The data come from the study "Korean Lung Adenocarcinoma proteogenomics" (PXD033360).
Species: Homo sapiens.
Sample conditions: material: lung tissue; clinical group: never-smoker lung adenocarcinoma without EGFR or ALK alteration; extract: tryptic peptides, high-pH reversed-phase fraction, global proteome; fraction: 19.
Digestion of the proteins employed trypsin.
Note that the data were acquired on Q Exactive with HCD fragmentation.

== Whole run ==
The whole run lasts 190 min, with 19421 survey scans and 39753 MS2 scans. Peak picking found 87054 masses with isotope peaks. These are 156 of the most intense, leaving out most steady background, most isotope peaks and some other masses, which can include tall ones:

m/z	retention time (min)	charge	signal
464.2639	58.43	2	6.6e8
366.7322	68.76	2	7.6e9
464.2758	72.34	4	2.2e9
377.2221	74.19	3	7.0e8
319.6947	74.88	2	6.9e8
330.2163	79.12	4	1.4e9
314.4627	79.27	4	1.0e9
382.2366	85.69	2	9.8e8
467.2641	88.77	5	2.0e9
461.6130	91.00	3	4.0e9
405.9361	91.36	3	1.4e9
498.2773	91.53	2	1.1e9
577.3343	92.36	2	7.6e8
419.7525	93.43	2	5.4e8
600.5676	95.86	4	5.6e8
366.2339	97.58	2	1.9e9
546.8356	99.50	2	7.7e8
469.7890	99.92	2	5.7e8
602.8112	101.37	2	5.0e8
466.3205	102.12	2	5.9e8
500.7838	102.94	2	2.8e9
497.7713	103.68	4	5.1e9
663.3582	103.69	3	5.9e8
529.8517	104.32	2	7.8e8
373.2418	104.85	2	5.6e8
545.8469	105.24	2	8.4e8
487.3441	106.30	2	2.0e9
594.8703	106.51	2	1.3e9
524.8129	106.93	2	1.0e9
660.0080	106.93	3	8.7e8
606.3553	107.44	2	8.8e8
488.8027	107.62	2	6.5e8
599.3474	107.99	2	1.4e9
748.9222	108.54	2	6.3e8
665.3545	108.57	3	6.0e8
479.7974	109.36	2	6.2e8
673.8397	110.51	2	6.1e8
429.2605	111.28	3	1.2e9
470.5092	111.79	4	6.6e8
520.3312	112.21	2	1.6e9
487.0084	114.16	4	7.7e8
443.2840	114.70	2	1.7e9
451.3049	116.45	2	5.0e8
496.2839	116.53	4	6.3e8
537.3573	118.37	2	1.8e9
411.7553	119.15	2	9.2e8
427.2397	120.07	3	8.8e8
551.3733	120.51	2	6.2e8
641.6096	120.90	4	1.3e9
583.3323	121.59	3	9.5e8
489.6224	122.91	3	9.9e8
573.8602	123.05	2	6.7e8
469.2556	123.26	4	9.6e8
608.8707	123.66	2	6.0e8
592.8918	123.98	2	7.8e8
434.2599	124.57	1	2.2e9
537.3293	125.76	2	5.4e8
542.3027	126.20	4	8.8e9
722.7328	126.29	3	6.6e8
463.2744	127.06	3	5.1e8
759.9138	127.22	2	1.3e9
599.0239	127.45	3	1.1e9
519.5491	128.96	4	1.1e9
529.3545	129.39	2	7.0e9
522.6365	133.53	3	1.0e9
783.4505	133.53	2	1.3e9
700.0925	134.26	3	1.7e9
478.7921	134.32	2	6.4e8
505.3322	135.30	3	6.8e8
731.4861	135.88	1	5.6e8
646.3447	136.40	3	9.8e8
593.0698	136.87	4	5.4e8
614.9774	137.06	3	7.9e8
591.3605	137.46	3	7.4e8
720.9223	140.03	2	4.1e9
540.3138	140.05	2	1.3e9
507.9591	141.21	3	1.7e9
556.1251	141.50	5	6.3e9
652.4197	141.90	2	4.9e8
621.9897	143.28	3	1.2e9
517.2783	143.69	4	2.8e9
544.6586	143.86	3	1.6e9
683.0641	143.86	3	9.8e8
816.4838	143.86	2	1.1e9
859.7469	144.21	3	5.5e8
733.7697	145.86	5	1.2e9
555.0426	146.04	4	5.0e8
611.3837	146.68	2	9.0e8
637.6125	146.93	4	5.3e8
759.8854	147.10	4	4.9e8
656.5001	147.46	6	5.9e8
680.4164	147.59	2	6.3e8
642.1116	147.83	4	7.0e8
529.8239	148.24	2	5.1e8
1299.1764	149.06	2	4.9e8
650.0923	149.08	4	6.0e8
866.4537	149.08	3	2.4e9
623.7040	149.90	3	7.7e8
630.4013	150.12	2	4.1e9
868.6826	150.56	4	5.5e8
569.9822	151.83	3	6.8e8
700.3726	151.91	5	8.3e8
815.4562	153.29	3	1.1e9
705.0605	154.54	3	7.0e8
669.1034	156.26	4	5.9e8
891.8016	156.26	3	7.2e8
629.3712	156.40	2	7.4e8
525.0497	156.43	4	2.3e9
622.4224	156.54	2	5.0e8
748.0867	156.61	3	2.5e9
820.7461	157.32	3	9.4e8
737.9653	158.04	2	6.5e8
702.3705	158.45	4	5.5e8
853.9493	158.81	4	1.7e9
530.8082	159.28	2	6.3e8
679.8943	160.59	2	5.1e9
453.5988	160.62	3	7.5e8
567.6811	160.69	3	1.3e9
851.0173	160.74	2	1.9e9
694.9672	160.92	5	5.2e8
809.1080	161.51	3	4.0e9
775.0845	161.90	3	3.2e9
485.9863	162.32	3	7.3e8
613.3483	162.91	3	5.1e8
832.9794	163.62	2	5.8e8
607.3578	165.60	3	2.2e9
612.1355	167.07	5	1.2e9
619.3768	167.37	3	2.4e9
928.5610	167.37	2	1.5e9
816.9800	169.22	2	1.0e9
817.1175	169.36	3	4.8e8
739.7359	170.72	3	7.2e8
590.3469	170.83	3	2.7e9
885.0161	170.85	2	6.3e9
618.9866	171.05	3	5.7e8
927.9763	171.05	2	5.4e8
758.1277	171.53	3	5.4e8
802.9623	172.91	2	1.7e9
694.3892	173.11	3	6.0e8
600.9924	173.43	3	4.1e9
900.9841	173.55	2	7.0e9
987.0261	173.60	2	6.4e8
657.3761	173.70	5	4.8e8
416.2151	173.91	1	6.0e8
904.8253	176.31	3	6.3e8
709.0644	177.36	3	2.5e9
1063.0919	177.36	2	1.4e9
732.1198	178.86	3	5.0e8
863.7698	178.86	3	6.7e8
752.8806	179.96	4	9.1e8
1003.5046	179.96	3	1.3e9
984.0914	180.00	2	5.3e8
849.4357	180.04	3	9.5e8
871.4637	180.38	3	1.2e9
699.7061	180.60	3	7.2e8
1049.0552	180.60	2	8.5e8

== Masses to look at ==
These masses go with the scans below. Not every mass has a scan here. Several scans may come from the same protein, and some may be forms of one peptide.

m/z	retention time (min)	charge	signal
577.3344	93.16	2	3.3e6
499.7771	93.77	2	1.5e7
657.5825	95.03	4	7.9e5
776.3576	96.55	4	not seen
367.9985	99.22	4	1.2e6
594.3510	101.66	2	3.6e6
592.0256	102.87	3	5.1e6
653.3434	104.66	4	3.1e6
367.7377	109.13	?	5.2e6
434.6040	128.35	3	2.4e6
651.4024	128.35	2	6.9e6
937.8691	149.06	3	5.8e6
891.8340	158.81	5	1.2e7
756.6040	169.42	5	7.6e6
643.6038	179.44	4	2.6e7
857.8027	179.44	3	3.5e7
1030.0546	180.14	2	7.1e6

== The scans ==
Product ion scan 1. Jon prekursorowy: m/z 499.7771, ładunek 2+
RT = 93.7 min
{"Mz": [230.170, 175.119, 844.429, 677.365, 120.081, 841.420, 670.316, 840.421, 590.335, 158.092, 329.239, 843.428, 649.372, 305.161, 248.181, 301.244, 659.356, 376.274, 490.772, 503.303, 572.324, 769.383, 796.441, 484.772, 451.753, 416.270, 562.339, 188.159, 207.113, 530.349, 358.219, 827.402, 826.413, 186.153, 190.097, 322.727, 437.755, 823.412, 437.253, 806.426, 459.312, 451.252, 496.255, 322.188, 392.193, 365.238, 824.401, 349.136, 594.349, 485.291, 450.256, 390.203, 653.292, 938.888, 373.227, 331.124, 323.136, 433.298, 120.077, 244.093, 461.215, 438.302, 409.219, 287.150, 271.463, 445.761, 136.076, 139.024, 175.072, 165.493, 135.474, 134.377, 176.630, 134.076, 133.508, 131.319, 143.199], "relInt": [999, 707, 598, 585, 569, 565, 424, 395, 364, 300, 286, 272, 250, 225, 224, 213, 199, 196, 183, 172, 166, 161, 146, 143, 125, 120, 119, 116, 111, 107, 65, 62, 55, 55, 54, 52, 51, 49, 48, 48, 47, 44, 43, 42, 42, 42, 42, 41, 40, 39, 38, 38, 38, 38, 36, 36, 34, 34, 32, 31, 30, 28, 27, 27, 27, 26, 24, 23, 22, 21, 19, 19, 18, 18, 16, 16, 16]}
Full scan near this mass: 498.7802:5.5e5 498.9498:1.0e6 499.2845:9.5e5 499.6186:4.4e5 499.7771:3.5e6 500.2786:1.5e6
Putative peptide: (+229.16)-VSSSSFR 0.99
Protein: Bifunctional coenzyme A synthase (COASY, Q13057)
Peak assignments: 230.170 (whole tag), 175.119 (y1), 677.365 (b5), 120.081 (Imm-F), 670.316 (y6), 590.335 (b4), 158.092 (y1-NH3), 329.239 (b1), 649.372 (a5), 305.161 (y2-NH3), 301.244 (a1), 659.356 (b5-H2O), 490.772 (precursor-H2O^2), 503.303 (b3), 572.324 (b4-H2O), 416.270 (b2), 562.339 (a4), 806.426 (b6-H2O), 496.255 (y4), 322.188 (y2), 392.193 (y3-NH3), 349.136 (int(SSSS)), 485.291 (b3-H2O), 653.292 (y6-NH3), 409.219 (y3), 175.072 (int(SS))

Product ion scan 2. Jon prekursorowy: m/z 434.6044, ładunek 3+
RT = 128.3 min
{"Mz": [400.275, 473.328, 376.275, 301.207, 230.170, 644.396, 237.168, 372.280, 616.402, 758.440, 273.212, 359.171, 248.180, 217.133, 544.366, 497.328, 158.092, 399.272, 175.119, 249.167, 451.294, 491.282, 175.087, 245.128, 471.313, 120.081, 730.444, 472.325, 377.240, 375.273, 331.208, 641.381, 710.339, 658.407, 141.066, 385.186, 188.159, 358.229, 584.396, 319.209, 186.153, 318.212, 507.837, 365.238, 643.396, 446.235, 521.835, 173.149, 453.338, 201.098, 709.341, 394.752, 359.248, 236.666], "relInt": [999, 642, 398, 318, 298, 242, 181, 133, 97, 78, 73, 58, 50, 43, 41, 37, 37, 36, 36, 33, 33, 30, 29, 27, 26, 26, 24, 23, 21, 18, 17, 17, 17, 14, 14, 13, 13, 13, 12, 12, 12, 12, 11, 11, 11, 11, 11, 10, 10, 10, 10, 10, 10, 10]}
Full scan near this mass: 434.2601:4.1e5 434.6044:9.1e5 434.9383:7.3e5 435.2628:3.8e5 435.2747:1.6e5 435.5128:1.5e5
Putative peptide: (+229.16)-AVPFNAPK(+229.16) 0.99
Protein: Coiled-coil domain-containing protein 124 (CCDC124, Q96CT7)
Peak assignments: 400.275 (b2), 473.328 (y2), 376.275 (y1), 301.207 (b1), 230.170 (whole tag), 644.396 (b4), 237.168 (y2^2), 372.280 (a2), 616.402 (a4), 758.440 (b5), 273.212 (a1), 359.171 (int(PFN)), 217.133 (int(PF-CO)), 544.366 (y3), 497.328 (b3), 245.128 (int(PF)), 120.081 (Imm-F), 730.444 (a5), 641.381 (y4-NH3), 658.407 (y4), 359.248 (y1-NH3)

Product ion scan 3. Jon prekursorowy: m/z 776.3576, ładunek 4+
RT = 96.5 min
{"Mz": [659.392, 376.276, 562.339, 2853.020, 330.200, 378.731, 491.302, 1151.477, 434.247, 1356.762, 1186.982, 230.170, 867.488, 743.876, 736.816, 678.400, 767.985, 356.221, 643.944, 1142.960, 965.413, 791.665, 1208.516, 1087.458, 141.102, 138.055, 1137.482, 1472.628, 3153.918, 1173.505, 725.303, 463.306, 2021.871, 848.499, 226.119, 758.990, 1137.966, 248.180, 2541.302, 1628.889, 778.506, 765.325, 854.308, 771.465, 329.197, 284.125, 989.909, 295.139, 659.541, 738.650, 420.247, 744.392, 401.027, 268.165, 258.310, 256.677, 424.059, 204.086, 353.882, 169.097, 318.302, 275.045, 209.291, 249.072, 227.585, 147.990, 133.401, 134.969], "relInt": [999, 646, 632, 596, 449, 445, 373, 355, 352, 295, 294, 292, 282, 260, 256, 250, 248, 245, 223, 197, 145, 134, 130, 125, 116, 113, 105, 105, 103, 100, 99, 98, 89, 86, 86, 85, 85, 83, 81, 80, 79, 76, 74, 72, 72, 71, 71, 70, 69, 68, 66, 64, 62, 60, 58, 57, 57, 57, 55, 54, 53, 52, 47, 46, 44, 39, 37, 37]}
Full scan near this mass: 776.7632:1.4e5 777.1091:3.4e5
Putative peptide: (+229.16)-RLQSC(+57.02)YC(+57.02)C(+57.02)DGREDGGEEAAPADK(+229.16) 0.90
Protein: Retinoic acid-induced protein 1 (RAI1, Q7Z5J4)
Peak assignments: 659.392 (y4), 376.276 (y1), 562.339 (y3), 330.200 (y4^2), 491.302 (y2), 1151.477 (b17^2), 230.170 (whole tag), 736.816 (b9^2), 767.985 (b17^3), 643.944 (b13^3), 1142.960 (b17-NH3^2), 965.413 (b13^2), 791.665 (b18^3), 141.102 (int(AP-CO)), 1472.628 (b9), 765.325 (b10^2), 284.125 (int(PAD)), 169.097 (int(AP))

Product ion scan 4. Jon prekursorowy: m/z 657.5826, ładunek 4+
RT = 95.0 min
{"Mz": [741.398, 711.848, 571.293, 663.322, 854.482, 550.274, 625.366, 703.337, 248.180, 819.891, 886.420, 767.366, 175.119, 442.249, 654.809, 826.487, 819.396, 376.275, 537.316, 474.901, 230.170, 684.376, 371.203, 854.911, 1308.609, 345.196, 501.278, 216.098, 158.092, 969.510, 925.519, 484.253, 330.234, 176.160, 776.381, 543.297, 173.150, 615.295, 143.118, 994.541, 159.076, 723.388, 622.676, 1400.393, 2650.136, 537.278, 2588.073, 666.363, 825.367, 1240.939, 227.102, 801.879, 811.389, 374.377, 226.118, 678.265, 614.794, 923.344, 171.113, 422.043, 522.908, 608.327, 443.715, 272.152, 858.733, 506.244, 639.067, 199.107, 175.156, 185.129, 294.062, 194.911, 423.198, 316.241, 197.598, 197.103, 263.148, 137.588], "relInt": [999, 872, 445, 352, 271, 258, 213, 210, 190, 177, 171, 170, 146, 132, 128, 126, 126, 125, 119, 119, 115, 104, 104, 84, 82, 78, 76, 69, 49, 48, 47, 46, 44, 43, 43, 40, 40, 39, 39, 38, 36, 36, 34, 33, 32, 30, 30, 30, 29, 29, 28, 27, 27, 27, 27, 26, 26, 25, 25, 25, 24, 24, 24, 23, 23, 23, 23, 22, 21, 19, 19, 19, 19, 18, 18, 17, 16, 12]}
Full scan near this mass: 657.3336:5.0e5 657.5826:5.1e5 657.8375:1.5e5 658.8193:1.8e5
Putative peptide: (+229.16)-M(+15.99)EELGLASQPPEGRPC(+57.02)QPQTR with an M+1 precursor 0.90
Protein: Retinoic acid-induced protein 1 (RAI1, Q7Z5J4)
Peak assignments: 741.398 (b5-CH4SO), 711.848 (y12^2), 571.293 (b3-CH4SO), 663.322 (y11^2), 854.482 (b6-CH4SO), 550.274 (y9^2), 703.337 (y12-NH3^2), 819.891 (y14^2 13C), 886.420 (y7), 767.366 (y13-NH3^2), 175.119 (y1), 442.249 (b2-CH4SO), 654.809 (y11-NH3^2), 819.396 (y14^2), 474.901 (y12^3), 230.170 (whole tag), 684.376 (b4-CH4SO), 854.911 (y15^2), 1308.609 (y11-NH3), 501.278 (y4), 158.092 (y1-NH3), 925.519 (b7-CH4SO), 484.253 (y4-NH3), 615.295 (y10^2 13C), 537.278 (int(PPEGR)), 614.794 (y10^2), 443.715 (y7^2), 506.244 (b2)

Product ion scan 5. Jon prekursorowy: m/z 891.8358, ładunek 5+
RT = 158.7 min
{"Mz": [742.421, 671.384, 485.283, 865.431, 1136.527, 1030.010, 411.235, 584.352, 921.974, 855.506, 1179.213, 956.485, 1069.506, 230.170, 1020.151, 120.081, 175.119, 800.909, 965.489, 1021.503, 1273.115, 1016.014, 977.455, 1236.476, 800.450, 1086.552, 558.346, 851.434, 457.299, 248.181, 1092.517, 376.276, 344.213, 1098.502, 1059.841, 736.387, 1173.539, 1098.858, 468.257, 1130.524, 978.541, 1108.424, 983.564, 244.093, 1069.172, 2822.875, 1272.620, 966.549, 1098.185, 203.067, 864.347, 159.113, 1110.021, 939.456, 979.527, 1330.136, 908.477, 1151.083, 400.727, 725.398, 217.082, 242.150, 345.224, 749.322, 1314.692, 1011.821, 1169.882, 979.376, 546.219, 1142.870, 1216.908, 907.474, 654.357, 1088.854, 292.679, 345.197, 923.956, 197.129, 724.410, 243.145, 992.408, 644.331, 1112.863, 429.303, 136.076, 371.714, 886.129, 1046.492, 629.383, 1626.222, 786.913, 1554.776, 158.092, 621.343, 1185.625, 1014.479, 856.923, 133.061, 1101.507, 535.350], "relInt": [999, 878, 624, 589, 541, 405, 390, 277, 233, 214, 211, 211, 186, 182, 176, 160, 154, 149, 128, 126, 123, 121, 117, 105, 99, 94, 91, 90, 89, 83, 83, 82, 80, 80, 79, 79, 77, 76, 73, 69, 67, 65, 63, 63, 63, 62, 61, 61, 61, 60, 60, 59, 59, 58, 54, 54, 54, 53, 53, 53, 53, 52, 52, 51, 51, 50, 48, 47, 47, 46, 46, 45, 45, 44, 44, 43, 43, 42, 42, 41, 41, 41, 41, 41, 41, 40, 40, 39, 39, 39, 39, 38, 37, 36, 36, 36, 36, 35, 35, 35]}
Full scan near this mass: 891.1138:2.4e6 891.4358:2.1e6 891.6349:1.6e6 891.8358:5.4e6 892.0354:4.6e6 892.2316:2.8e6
Putative peptide: (+229.16)-NLTANGVASREEEEISELQEDDRDQFSDQLASVGM(+15.99)LGR with an M+1 precursor 0.85
Protein: Exportin-4 (XPO4, Q9C0E2)
Peak assignments: 742.421 (y8-CH4SO), 671.384 (y7-CH4SO), 485.283 (y5-CH4SO), 865.431 (b14^2), 1136.527 (b28^3), 1030.010 (b17^2), 584.352 (y6-CH4SO), 921.974 (b15^2), 855.506 (y9-CH4SO), 1179.213 (b29^3), 956.485 (b16-H2O^2), 1069.506 (b26^3 13C), 230.170 (whole tag), 1020.151 (b25^3), 120.081 (Imm-F), 175.119 (y1), 800.909 (b13^2), 965.489 (b16^2), 1021.503 (b17-NH3^2), 1273.115 (b21^2 13C), 800.450 (b6), 1086.552 (b18^2), 558.346 (b3), 457.299 (b2), 344.213 (b1), 736.387 (b12^2), 983.564 (y10-CH4SO), 1069.172 (b26^3), 1272.620 (b21^2), 1098.185 (b27^3), 1330.136 (b22^2), 345.224 (y3), 1216.908 (b30^3), 429.303 (a2), 629.383 (b4), 158.092 (y1-NH3), 1185.625 (y12-CH4SO), 856.923 (b14-NH3^2)

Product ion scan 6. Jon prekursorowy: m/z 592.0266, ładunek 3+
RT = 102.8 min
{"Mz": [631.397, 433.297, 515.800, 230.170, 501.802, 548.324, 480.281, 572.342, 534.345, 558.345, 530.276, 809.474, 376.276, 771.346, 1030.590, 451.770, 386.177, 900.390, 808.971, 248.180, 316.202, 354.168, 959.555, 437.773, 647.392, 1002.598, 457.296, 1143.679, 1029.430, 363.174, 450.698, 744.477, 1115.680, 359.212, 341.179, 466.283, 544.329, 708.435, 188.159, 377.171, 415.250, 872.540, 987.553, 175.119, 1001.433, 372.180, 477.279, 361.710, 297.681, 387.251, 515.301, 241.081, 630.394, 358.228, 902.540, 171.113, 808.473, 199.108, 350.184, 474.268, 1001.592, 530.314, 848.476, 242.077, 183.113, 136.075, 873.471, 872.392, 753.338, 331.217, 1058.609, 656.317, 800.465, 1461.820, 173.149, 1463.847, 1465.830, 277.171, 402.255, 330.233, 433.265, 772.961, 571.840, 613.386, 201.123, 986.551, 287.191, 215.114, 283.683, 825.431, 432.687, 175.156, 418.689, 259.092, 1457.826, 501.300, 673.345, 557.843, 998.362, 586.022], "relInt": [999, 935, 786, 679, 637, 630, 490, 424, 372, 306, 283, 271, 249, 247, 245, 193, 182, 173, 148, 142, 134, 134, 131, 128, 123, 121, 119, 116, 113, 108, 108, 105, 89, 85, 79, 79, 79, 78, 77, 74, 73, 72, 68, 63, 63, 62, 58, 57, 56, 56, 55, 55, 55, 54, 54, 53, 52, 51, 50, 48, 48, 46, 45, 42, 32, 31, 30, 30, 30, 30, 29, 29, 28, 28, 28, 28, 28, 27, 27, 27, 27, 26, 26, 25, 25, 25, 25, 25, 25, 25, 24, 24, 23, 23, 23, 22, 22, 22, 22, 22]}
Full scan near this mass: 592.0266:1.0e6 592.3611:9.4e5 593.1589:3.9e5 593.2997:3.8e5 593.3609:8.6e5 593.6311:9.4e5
Putative peptide: (+229.16)-EK(+229.16)GEGALPTGK(+229.16) 0.99
Protein: Protein LYRIC (MTDH, Q86UE4)
Peak assignments: 631.397 (y4), 433.297 (y2), 515.800 (b6^2), 230.170 (whole tag), 480.281 (b5^2), 572.342 (b7^2), 534.345 (y3), 376.276 (y1), 1030.590 (b6), 451.770 (b4^2), 316.202 (y4^2), 959.555 (b5), 1002.598 (a6), 1143.679 (b7), 744.477 (y5), 1115.680 (a7), 359.212 (b1), 544.329 (int(K(+229.16)GE)), 708.435 (y10^2), 872.540 (y7), 387.251 (b3^2), 902.540 (b4), 171.113 (int(PT-CO)), 199.108 (int(PT)), 331.217 (a1), 1058.609 (y9), 613.386 (y4-H2O), 501.300 (y8^2), 586.022 (precursor-H2O^3)

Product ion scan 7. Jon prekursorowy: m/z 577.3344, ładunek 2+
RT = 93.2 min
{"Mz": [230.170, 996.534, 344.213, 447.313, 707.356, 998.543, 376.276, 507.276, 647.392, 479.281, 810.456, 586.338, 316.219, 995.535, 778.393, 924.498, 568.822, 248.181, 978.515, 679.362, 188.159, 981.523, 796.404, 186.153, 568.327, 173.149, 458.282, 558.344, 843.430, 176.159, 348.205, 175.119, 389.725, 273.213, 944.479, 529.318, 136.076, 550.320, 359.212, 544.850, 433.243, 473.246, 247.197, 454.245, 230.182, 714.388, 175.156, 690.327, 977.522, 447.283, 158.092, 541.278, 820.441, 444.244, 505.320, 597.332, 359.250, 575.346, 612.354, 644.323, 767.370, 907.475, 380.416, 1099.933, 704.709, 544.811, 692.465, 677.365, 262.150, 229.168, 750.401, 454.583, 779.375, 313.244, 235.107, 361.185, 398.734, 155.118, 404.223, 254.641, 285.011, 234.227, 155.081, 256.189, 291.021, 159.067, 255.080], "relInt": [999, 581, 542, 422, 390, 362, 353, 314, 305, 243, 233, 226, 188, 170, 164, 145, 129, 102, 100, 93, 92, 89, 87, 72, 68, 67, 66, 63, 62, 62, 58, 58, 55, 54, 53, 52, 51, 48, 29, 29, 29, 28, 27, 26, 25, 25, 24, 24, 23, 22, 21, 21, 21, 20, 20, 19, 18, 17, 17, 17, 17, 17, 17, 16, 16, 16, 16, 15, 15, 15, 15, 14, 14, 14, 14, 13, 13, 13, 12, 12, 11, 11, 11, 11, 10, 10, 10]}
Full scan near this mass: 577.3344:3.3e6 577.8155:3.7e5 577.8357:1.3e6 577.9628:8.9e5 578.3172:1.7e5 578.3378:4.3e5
Putative peptide: unidentified

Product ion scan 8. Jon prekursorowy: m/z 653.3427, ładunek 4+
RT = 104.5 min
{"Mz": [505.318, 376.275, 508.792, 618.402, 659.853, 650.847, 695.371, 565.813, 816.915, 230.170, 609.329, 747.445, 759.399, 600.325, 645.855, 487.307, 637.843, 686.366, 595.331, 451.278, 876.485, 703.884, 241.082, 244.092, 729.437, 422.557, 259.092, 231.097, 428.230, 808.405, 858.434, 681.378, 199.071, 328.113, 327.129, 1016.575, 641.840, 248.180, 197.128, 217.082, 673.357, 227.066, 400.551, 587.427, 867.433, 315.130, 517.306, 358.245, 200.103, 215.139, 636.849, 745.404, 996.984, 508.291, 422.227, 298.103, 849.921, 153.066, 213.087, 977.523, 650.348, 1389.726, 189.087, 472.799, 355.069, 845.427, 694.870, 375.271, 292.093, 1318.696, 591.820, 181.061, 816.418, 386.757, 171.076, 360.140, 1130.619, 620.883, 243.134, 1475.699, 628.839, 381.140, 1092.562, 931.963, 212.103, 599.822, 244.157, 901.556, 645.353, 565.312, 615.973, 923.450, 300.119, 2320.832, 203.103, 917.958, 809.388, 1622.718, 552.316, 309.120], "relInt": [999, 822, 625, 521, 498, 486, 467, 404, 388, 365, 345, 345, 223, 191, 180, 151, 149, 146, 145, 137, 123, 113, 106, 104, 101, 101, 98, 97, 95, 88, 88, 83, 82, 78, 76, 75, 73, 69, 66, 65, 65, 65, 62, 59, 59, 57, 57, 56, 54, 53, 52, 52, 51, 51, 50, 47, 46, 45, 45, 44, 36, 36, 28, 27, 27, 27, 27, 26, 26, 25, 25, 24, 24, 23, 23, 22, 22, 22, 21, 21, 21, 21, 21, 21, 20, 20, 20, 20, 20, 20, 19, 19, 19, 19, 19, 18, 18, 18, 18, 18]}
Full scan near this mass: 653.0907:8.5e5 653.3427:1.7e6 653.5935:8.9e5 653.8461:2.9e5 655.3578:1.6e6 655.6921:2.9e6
Putative peptide: (+229.16)-K(+229.16)QGEDNSTAQDTEELEK(+229.16) with an M+1 precursor 0.99
Protein: Protein LYRIC (MTDH, Q86UE4)
Peak assignments: 505.318 (y2), 376.275 (y1), 508.792 (b5^2), 618.402 (y3), 659.853 (b8^2), 650.847 (b8-H2O^2), 695.371 (b9^2), 565.813 (b6^2), 816.915 (b11^2), 230.170 (whole tag), 609.329 (b7^2), 747.445 (y4), 759.399 (b10^2), 600.325 (b7-H2O^2), 487.307 (y2-H2O), 686.366 (b9-H2O^2), 451.278 (b4^2), 876.485 (y5), 241.082 (int(EE-H2O)), 244.092 (int(QD)), 729.437 (y4-H2O), 259.092 (int(EE)), 231.097 (int(TE)), 808.405 (b11-NH3^2), 858.434 (b12-H2O^2), 199.071 (int(DT-H2O)), 1016.575 (b5), 217.082 (int(DT)), 587.427 (b1), 867.433 (b12^2), 315.130 (int(QGE)), 358.245 (b2^2), 200.103 (int(AQ)), 215.139 (int(EL-CO)), 213.087 (int(TE-H2O)), 1389.726 (b9), 189.087 (int(ST)), 1318.696 (b8), 386.757 (b3^2), 171.076 (int(ST-H2O)), 360.140 (int(TEE)), 1130.619 (b6), 243.134 (int(EL)), 1092.562 (y7), 931.963 (b13^2), 244.157 (y2-H2O^2), 901.556 (b4), 923.450 (b13-NH3^2), 203.103 (int(TE-CO))

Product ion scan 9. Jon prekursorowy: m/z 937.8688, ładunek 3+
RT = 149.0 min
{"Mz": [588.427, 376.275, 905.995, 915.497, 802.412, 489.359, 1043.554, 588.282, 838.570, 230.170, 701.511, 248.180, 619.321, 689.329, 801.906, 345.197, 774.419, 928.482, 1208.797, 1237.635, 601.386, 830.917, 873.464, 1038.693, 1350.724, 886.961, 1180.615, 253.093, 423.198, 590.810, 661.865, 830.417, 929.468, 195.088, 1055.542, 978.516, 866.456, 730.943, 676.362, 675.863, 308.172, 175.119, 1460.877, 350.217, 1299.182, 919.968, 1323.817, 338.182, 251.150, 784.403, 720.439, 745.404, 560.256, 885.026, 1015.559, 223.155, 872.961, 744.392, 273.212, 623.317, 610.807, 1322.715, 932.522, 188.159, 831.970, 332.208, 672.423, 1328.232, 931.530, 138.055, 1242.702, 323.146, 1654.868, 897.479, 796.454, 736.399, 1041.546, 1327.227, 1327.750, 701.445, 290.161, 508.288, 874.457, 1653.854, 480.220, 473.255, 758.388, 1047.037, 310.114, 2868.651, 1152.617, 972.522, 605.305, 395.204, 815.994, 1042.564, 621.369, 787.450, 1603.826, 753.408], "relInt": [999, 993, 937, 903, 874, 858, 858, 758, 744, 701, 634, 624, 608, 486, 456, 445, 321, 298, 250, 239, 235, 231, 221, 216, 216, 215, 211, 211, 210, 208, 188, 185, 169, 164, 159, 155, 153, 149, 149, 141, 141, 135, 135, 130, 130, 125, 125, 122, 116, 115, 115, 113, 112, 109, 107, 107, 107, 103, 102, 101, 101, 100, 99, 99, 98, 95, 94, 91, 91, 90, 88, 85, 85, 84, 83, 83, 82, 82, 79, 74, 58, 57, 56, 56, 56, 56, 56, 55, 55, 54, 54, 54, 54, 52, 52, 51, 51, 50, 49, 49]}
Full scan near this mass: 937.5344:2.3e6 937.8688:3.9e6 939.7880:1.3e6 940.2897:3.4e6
Putative peptide: (+229.16)-DQDTLIQHGIHDGLTVHLVIK(+229.16) with an M+1 precursor 0.99
Protein: Ubiquilin-2 (UBQLN2, Q9UHD9)
Peak assignments: 588.427 (y3), 376.275 (y1), 915.497 (b6), 802.412 (b5), 489.359 (y2), 1043.554 (b7), 588.282 (b3), 838.570 (y5), 230.170 (whole tag), 701.511 (y4), 619.321 (b9^2), 689.329 (b4), 801.906 (b12^2), 345.197 (b1), 774.419 (a5), 928.482 (b15-H2O^2), 1208.797 (y9), 1237.635 (b9), 830.917 (b13^2 13C), 1038.693 (y7), 1350.724 (b10), 886.961 (b14^2), 1180.615 (b8), 253.093 (int(HD)), 423.198 (int(GIHD)), 590.810 (b8^2), 830.417 (b13^2), 195.088 (int(HG)), 1055.542 (b17^2), 730.943 (y11^2), 676.362 (b10^2 13C), 675.863 (b10^2), 308.172 (int(HGI)), 1460.877 (y11), 350.217 (int(VHL)), 1323.817 (y10), 338.182 (int(TVH)), 251.150 (int(IH)), 784.403 (b5-H2O), 1015.559 (a7), 223.155 (int(IH-CO)), 744.392 (b11^2), 610.807 (b9-NH3^2), 931.530 (precursor-H2O^3), 323.146 (int(QHG)), 897.479 (b6-H2O), 473.255 (b2), 1047.037 (b17-NH3^2), 310.114 (int(HDG)), 1152.617 (b19-H2O^2), 815.994 (y13^2)

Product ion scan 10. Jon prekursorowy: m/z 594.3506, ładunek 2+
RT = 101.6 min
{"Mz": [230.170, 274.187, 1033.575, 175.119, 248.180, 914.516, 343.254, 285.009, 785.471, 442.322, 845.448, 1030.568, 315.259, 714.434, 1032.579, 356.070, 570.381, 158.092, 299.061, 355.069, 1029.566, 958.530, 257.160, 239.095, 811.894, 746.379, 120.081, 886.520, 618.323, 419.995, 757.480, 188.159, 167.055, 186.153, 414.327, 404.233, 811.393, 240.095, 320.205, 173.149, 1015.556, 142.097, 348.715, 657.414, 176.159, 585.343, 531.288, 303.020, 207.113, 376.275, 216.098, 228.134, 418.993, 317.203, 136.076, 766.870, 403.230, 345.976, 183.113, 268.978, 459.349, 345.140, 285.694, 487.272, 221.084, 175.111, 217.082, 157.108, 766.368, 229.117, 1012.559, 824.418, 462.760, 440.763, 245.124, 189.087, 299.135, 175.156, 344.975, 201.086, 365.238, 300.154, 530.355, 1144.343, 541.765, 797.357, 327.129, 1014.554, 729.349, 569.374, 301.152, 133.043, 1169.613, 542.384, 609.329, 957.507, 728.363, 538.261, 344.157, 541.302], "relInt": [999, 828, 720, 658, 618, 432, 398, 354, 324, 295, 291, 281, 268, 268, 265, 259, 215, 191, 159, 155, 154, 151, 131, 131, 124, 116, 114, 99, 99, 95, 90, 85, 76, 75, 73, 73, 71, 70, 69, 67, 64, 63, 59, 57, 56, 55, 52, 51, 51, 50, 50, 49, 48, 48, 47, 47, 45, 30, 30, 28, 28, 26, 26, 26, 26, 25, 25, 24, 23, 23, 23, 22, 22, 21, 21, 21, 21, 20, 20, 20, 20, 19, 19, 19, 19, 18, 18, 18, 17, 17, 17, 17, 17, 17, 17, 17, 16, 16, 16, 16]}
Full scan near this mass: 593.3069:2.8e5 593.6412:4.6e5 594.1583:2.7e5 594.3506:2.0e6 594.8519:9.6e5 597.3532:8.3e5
Putative peptide: (+229.16)-LVQSGAEVR 0.99
Protein: Immunoglobulin epsilon heavy chain (P0DOX4)
Peak assignments: 230.170 (whole tag), 274.187 (y2), 175.119 (y1), 914.516 (b7), 343.254 (b1), 785.471 (b6), 442.322 (b2), 845.448 (y8), 315.259 (a1), 714.434 (b5), 570.381 (b3), 158.092 (y1-NH3), 257.160 (y2-NH3), 746.379 (y7), 886.520 (a7), 618.323 (y6), 757.480 (a6), 414.327 (a2), 657.414 (b4), 585.343 (precursor-H2O^2), 531.288 (y5), 216.098 (int(QS)), 228.134 (int(VQ)), 403.230 (y3), 345.140 (int(SGAE)), 157.108 (y1-H2O), 229.117 (int(EV)), 201.086 (int(AE)), 300.154 (int(AEV)), 729.349 (y7-NH3), 301.152 (y6-NH3^2), 542.384 (a3), 728.363 (y7-H2O), 344.157 (int(QSGA))

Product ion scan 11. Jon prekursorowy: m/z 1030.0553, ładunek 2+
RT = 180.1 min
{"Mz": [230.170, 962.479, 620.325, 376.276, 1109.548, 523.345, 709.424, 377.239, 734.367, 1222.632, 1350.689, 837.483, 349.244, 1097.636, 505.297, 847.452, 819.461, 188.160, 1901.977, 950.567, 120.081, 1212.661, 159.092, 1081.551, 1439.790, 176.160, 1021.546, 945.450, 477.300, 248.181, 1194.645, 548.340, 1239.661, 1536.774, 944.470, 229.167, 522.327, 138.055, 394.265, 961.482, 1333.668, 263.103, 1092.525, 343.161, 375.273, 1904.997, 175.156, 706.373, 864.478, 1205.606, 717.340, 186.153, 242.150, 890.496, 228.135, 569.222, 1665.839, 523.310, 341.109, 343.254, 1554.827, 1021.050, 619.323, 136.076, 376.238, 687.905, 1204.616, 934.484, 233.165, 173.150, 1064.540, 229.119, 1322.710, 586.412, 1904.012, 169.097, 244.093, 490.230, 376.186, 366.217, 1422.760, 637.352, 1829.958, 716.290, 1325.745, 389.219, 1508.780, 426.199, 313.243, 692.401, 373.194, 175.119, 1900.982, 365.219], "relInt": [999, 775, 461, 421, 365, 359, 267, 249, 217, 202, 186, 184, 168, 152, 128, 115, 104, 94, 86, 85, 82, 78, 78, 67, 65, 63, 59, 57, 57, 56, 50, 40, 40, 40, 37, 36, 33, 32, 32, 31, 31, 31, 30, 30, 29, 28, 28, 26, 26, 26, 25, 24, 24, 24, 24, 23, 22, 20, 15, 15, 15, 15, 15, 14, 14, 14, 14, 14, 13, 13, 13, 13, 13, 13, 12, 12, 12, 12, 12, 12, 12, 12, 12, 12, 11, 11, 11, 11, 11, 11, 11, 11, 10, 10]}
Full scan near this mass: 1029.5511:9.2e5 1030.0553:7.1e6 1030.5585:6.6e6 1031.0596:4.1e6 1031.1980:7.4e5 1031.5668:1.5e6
Putative peptide: (+229.16)-FQDNLDFIQWFK(+229.16) 0.99
Protein: Microtubule-associated protein RP/EB family member 2 (MAPRE2, Q15555)
Peak assignments: 230.170 (whole tag), 962.479 (b6), 620.325 (b3), 376.276 (y1), 1109.548 (b7), 523.345 (y2), 709.424 (y3), 377.239 (b1), 734.367 (b4), 1222.632 (b8), 1350.689 (b9), 837.483 (y4), 349.244 (a1), 1097.636 (y6), 505.297 (b2), 847.452 (b5), 819.461 (a5), 950.567 (y5), 120.081 (Imm-F), 1212.661 (y7), 159.092 (Imm-W), 1081.551 (a7), 1439.790 (y9), 1021.546 (precursor-NH3^2), 945.450 (b6-NH3), 477.300 (a2), 1194.645 (y7-H2O), 1536.774 (b10), 944.470 (b6-H2O), 1333.668 (b9-NH3), 263.103 (int(DF)), 1092.525 (b7-NH3), 343.161 (int(DNL)), 706.373 (a4), 1205.606 (b8-NH3), 717.340 (b4-NH3), 242.150 (int(IQ)), 228.135 (int(NL)), 1665.839 (b11-H2O), 1554.827 (y10), 1021.050 (precursor-H2O^2), 1204.616 (b8-H2O), 934.484 (a6), 229.119 (int(LD)), 244.093 (int(QD)), 490.230 (int(NLDF)), 376.186 (int(LDF)), 1422.760 (y9-NH3), 1325.745 (y8), 389.219 (int(FIQ)), 1508.780 (a10), 692.401 (y3-NH3)

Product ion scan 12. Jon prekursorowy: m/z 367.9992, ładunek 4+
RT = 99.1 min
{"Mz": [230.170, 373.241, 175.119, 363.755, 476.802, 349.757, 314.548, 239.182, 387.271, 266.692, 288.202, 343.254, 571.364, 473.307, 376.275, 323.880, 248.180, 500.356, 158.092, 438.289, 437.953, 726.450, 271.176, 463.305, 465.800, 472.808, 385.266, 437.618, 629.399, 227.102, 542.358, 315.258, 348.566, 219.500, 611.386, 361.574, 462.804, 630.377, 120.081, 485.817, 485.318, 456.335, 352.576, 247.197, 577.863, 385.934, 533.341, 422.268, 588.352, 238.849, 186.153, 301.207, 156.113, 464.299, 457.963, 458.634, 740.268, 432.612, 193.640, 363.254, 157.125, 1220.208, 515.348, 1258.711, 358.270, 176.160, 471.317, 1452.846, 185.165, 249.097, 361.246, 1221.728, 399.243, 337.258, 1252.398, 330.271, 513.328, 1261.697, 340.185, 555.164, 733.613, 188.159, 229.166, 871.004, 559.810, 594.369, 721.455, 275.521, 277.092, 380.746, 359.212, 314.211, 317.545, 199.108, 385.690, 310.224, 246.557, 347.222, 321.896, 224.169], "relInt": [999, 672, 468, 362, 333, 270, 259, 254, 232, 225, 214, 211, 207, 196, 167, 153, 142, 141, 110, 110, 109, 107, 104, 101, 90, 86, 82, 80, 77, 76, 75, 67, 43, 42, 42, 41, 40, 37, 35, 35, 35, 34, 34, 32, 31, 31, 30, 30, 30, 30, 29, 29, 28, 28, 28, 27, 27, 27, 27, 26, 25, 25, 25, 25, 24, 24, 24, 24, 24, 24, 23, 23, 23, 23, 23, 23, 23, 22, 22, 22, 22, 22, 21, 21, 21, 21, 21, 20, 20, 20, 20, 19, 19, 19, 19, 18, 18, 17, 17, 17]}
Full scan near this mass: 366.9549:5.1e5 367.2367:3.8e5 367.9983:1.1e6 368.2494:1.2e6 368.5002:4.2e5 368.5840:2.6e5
Putative peptide: (+229.16)-RK(+229.16)PELVLR 0.99
Protein: Cytochrome P450 4F2 (CYP4F2, P78329) (or a close relative)
Peak assignments: 230.170 (whole tag), 175.119 (y1), 363.755 (b2-NH3^2), 476.802 (b4-NH3^2), 387.271 (y3), 288.202 (y2), 323.880 (b4^3), 500.356 (y4), 158.092 (y1-NH3), 726.450 (y6), 271.176 (y2-NH3), 629.399 (y5), 542.358 (y7^2), 611.386 (y5-H2O), 361.574 (b5^3), 485.817 (b4^2 13C), 485.318 (b4^2), 533.341 (b5-NH3^2), 193.640 (b1^2), 340.185 (int(PEL))

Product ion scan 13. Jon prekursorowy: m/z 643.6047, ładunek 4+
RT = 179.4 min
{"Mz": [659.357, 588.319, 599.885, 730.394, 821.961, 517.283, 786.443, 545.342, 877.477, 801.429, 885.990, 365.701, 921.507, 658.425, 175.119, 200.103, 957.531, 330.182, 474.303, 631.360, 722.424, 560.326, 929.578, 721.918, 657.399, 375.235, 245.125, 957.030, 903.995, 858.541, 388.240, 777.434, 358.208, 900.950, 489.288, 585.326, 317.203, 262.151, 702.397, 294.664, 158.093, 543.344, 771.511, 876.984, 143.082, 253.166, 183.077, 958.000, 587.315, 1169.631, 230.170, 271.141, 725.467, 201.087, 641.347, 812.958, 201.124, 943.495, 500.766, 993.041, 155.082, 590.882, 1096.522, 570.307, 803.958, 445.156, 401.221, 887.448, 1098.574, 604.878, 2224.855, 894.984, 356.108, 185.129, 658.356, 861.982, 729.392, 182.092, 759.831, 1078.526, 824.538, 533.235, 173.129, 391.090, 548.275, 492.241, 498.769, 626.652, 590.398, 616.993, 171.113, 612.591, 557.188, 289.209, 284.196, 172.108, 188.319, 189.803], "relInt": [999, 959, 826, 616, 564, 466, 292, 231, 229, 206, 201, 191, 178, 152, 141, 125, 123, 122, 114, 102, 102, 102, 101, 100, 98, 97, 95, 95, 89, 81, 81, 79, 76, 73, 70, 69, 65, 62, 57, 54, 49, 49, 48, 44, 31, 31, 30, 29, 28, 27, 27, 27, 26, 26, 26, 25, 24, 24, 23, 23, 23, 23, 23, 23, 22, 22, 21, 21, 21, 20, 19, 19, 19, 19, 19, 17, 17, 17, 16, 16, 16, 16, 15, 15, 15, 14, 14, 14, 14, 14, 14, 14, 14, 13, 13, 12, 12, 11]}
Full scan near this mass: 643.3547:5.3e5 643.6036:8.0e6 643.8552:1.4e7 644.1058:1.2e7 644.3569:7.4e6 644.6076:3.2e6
Putative peptide: (+229.16)-SAEAAAAQAEEDLRASLLAVLSR 0.99
Protein: Torsin-4A (TOR4A, Q9NXH8)
Peak assignments: 659.357 (b5), 588.319 (b4), 599.885 (y11^2), 730.394 (b6), 821.961 (y15^2), 517.283 (b3), 786.443 (y14^2), 545.342 (y5), 877.477 (y16-NH3^2), 801.429 (b7), 885.990 (y16^2), 921.507 (y17^2), 658.425 (y6), 175.119 (y1), 200.103 (int(AQ)), 957.531 (y18^2 13C), 474.303 (y4), 631.360 (a5), 722.424 (y13^2 13C), 560.326 (a4), 929.578 (y9), 721.918 (y13^2), 657.399 (y12^2), 375.235 (y3), 245.125 (y2-NH3), 957.030 (y18^2), 858.541 (y8), 388.240 (b2), 777.434 (y14-H2O^2), 358.208 (y3-NH3), 900.950 (b16^2), 489.288 (a3), 317.203 (b1), 262.151 (y2), 702.397 (a6), 158.093 (y1-NH3), 543.344 (y10^2), 771.511 (y7), 876.984 (y16-H2O^2), 143.082 (int(AA)), 183.077 (int(AE-H2O)), 230.170 (whole tag), 271.141 (int(AAQ)), 201.087 (int(AE)), 641.347 (b5-H2O), 812.958 (y15-H2O^2), 201.124 (int(SL)), 590.882 (y11-H2O^2), 570.307 (b4-H2O), 445.156 (int(AEED)), 185.129 (int(LA)), 173.129 (int(SL-CO)), 171.113 (int(AV)), 289.209 (a1), 284.196 (int(LAV)), 172.108 (int(AQ-CO))

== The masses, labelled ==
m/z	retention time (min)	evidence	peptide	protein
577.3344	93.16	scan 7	unlabelled	-
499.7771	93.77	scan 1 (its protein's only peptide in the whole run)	(+229.16)-VSSSSFR	COASY (rests on one peptide)
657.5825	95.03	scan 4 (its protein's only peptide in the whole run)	(+229.16)-M(+15.99)EELGLASQPPEGRPC(+57.02)QPQTR with an M+1 precursor	RAI1 (rests on one peptide)
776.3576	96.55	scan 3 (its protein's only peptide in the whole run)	(+229.16)-RLQSC(+57.02)YC(+57.02)C(+57.02)DGREDGGEEAAPADK(+229.16)	RAI1 (rests on one peptide)
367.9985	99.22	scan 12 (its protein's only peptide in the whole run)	(+229.16)-RK(+229.16)PELVLR	CYP4F2 (or a close relative) (rests on one peptide)
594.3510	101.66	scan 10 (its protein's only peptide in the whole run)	(+229.16)-LVQSGAEVR	Immunoglobulin epsilon heavy chain (P0DOX4) (rests on one peptide)
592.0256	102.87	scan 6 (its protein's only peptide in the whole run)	(+229.16)-EK(+229.16)GEGALPTGK(+229.16)	MTDH (rests on one peptide)
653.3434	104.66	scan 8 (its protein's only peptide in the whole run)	(+229.16)-K(+229.16)QGEDNSTAQDTEELEK(+229.16) with an M+1 precursor	MTDH (rests on one peptide)
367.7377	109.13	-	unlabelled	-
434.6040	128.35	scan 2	(+229.16)-AVPFNAPK(+229.16)	CCDC124
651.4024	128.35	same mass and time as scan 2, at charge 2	(+229.16)-AVPFNAPK(+229.16)	CCDC124
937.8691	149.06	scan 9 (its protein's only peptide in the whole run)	(+229.16)-DQDTLIQHGIHDGLTVHLVIK(+229.16) with an M+1 precursor	UBQLN2 (rests on one peptide)
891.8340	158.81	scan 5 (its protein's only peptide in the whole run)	(+229.16)-NLTANGVASREEEEISELQEDDRDQFSDQLASVGM(+15.99)LGR with an M+1 precursor	XPO4 (rests on one peptide)
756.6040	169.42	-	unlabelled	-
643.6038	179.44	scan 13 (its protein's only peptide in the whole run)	(+229.16)-SAEAAAAQAEEDLRASLLAVLSR	TOR4A (rests on one peptide)
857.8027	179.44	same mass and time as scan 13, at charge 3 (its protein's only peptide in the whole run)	(+229.16)-SAEAAAAQAEEDLRASLLAVLSR	TOR4A (rests on one peptide)
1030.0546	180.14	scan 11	(+229.16)-FQDNLDFIQWFK(+229.16)	MAPRE2

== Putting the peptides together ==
- Scans 3 and 4: 2 peptides of Retinoic acid-induced protein 1 (RAI1, Q7Z5J4). These scans cover residues 1501-1521 and 1779-1801 of its 1906 residues.
- Scans 6 and 8: 2 peptides of Protein LYRIC (MTDH, Q86UE4). These scans cover residues 431-441 and 451-467 of its 582 residues.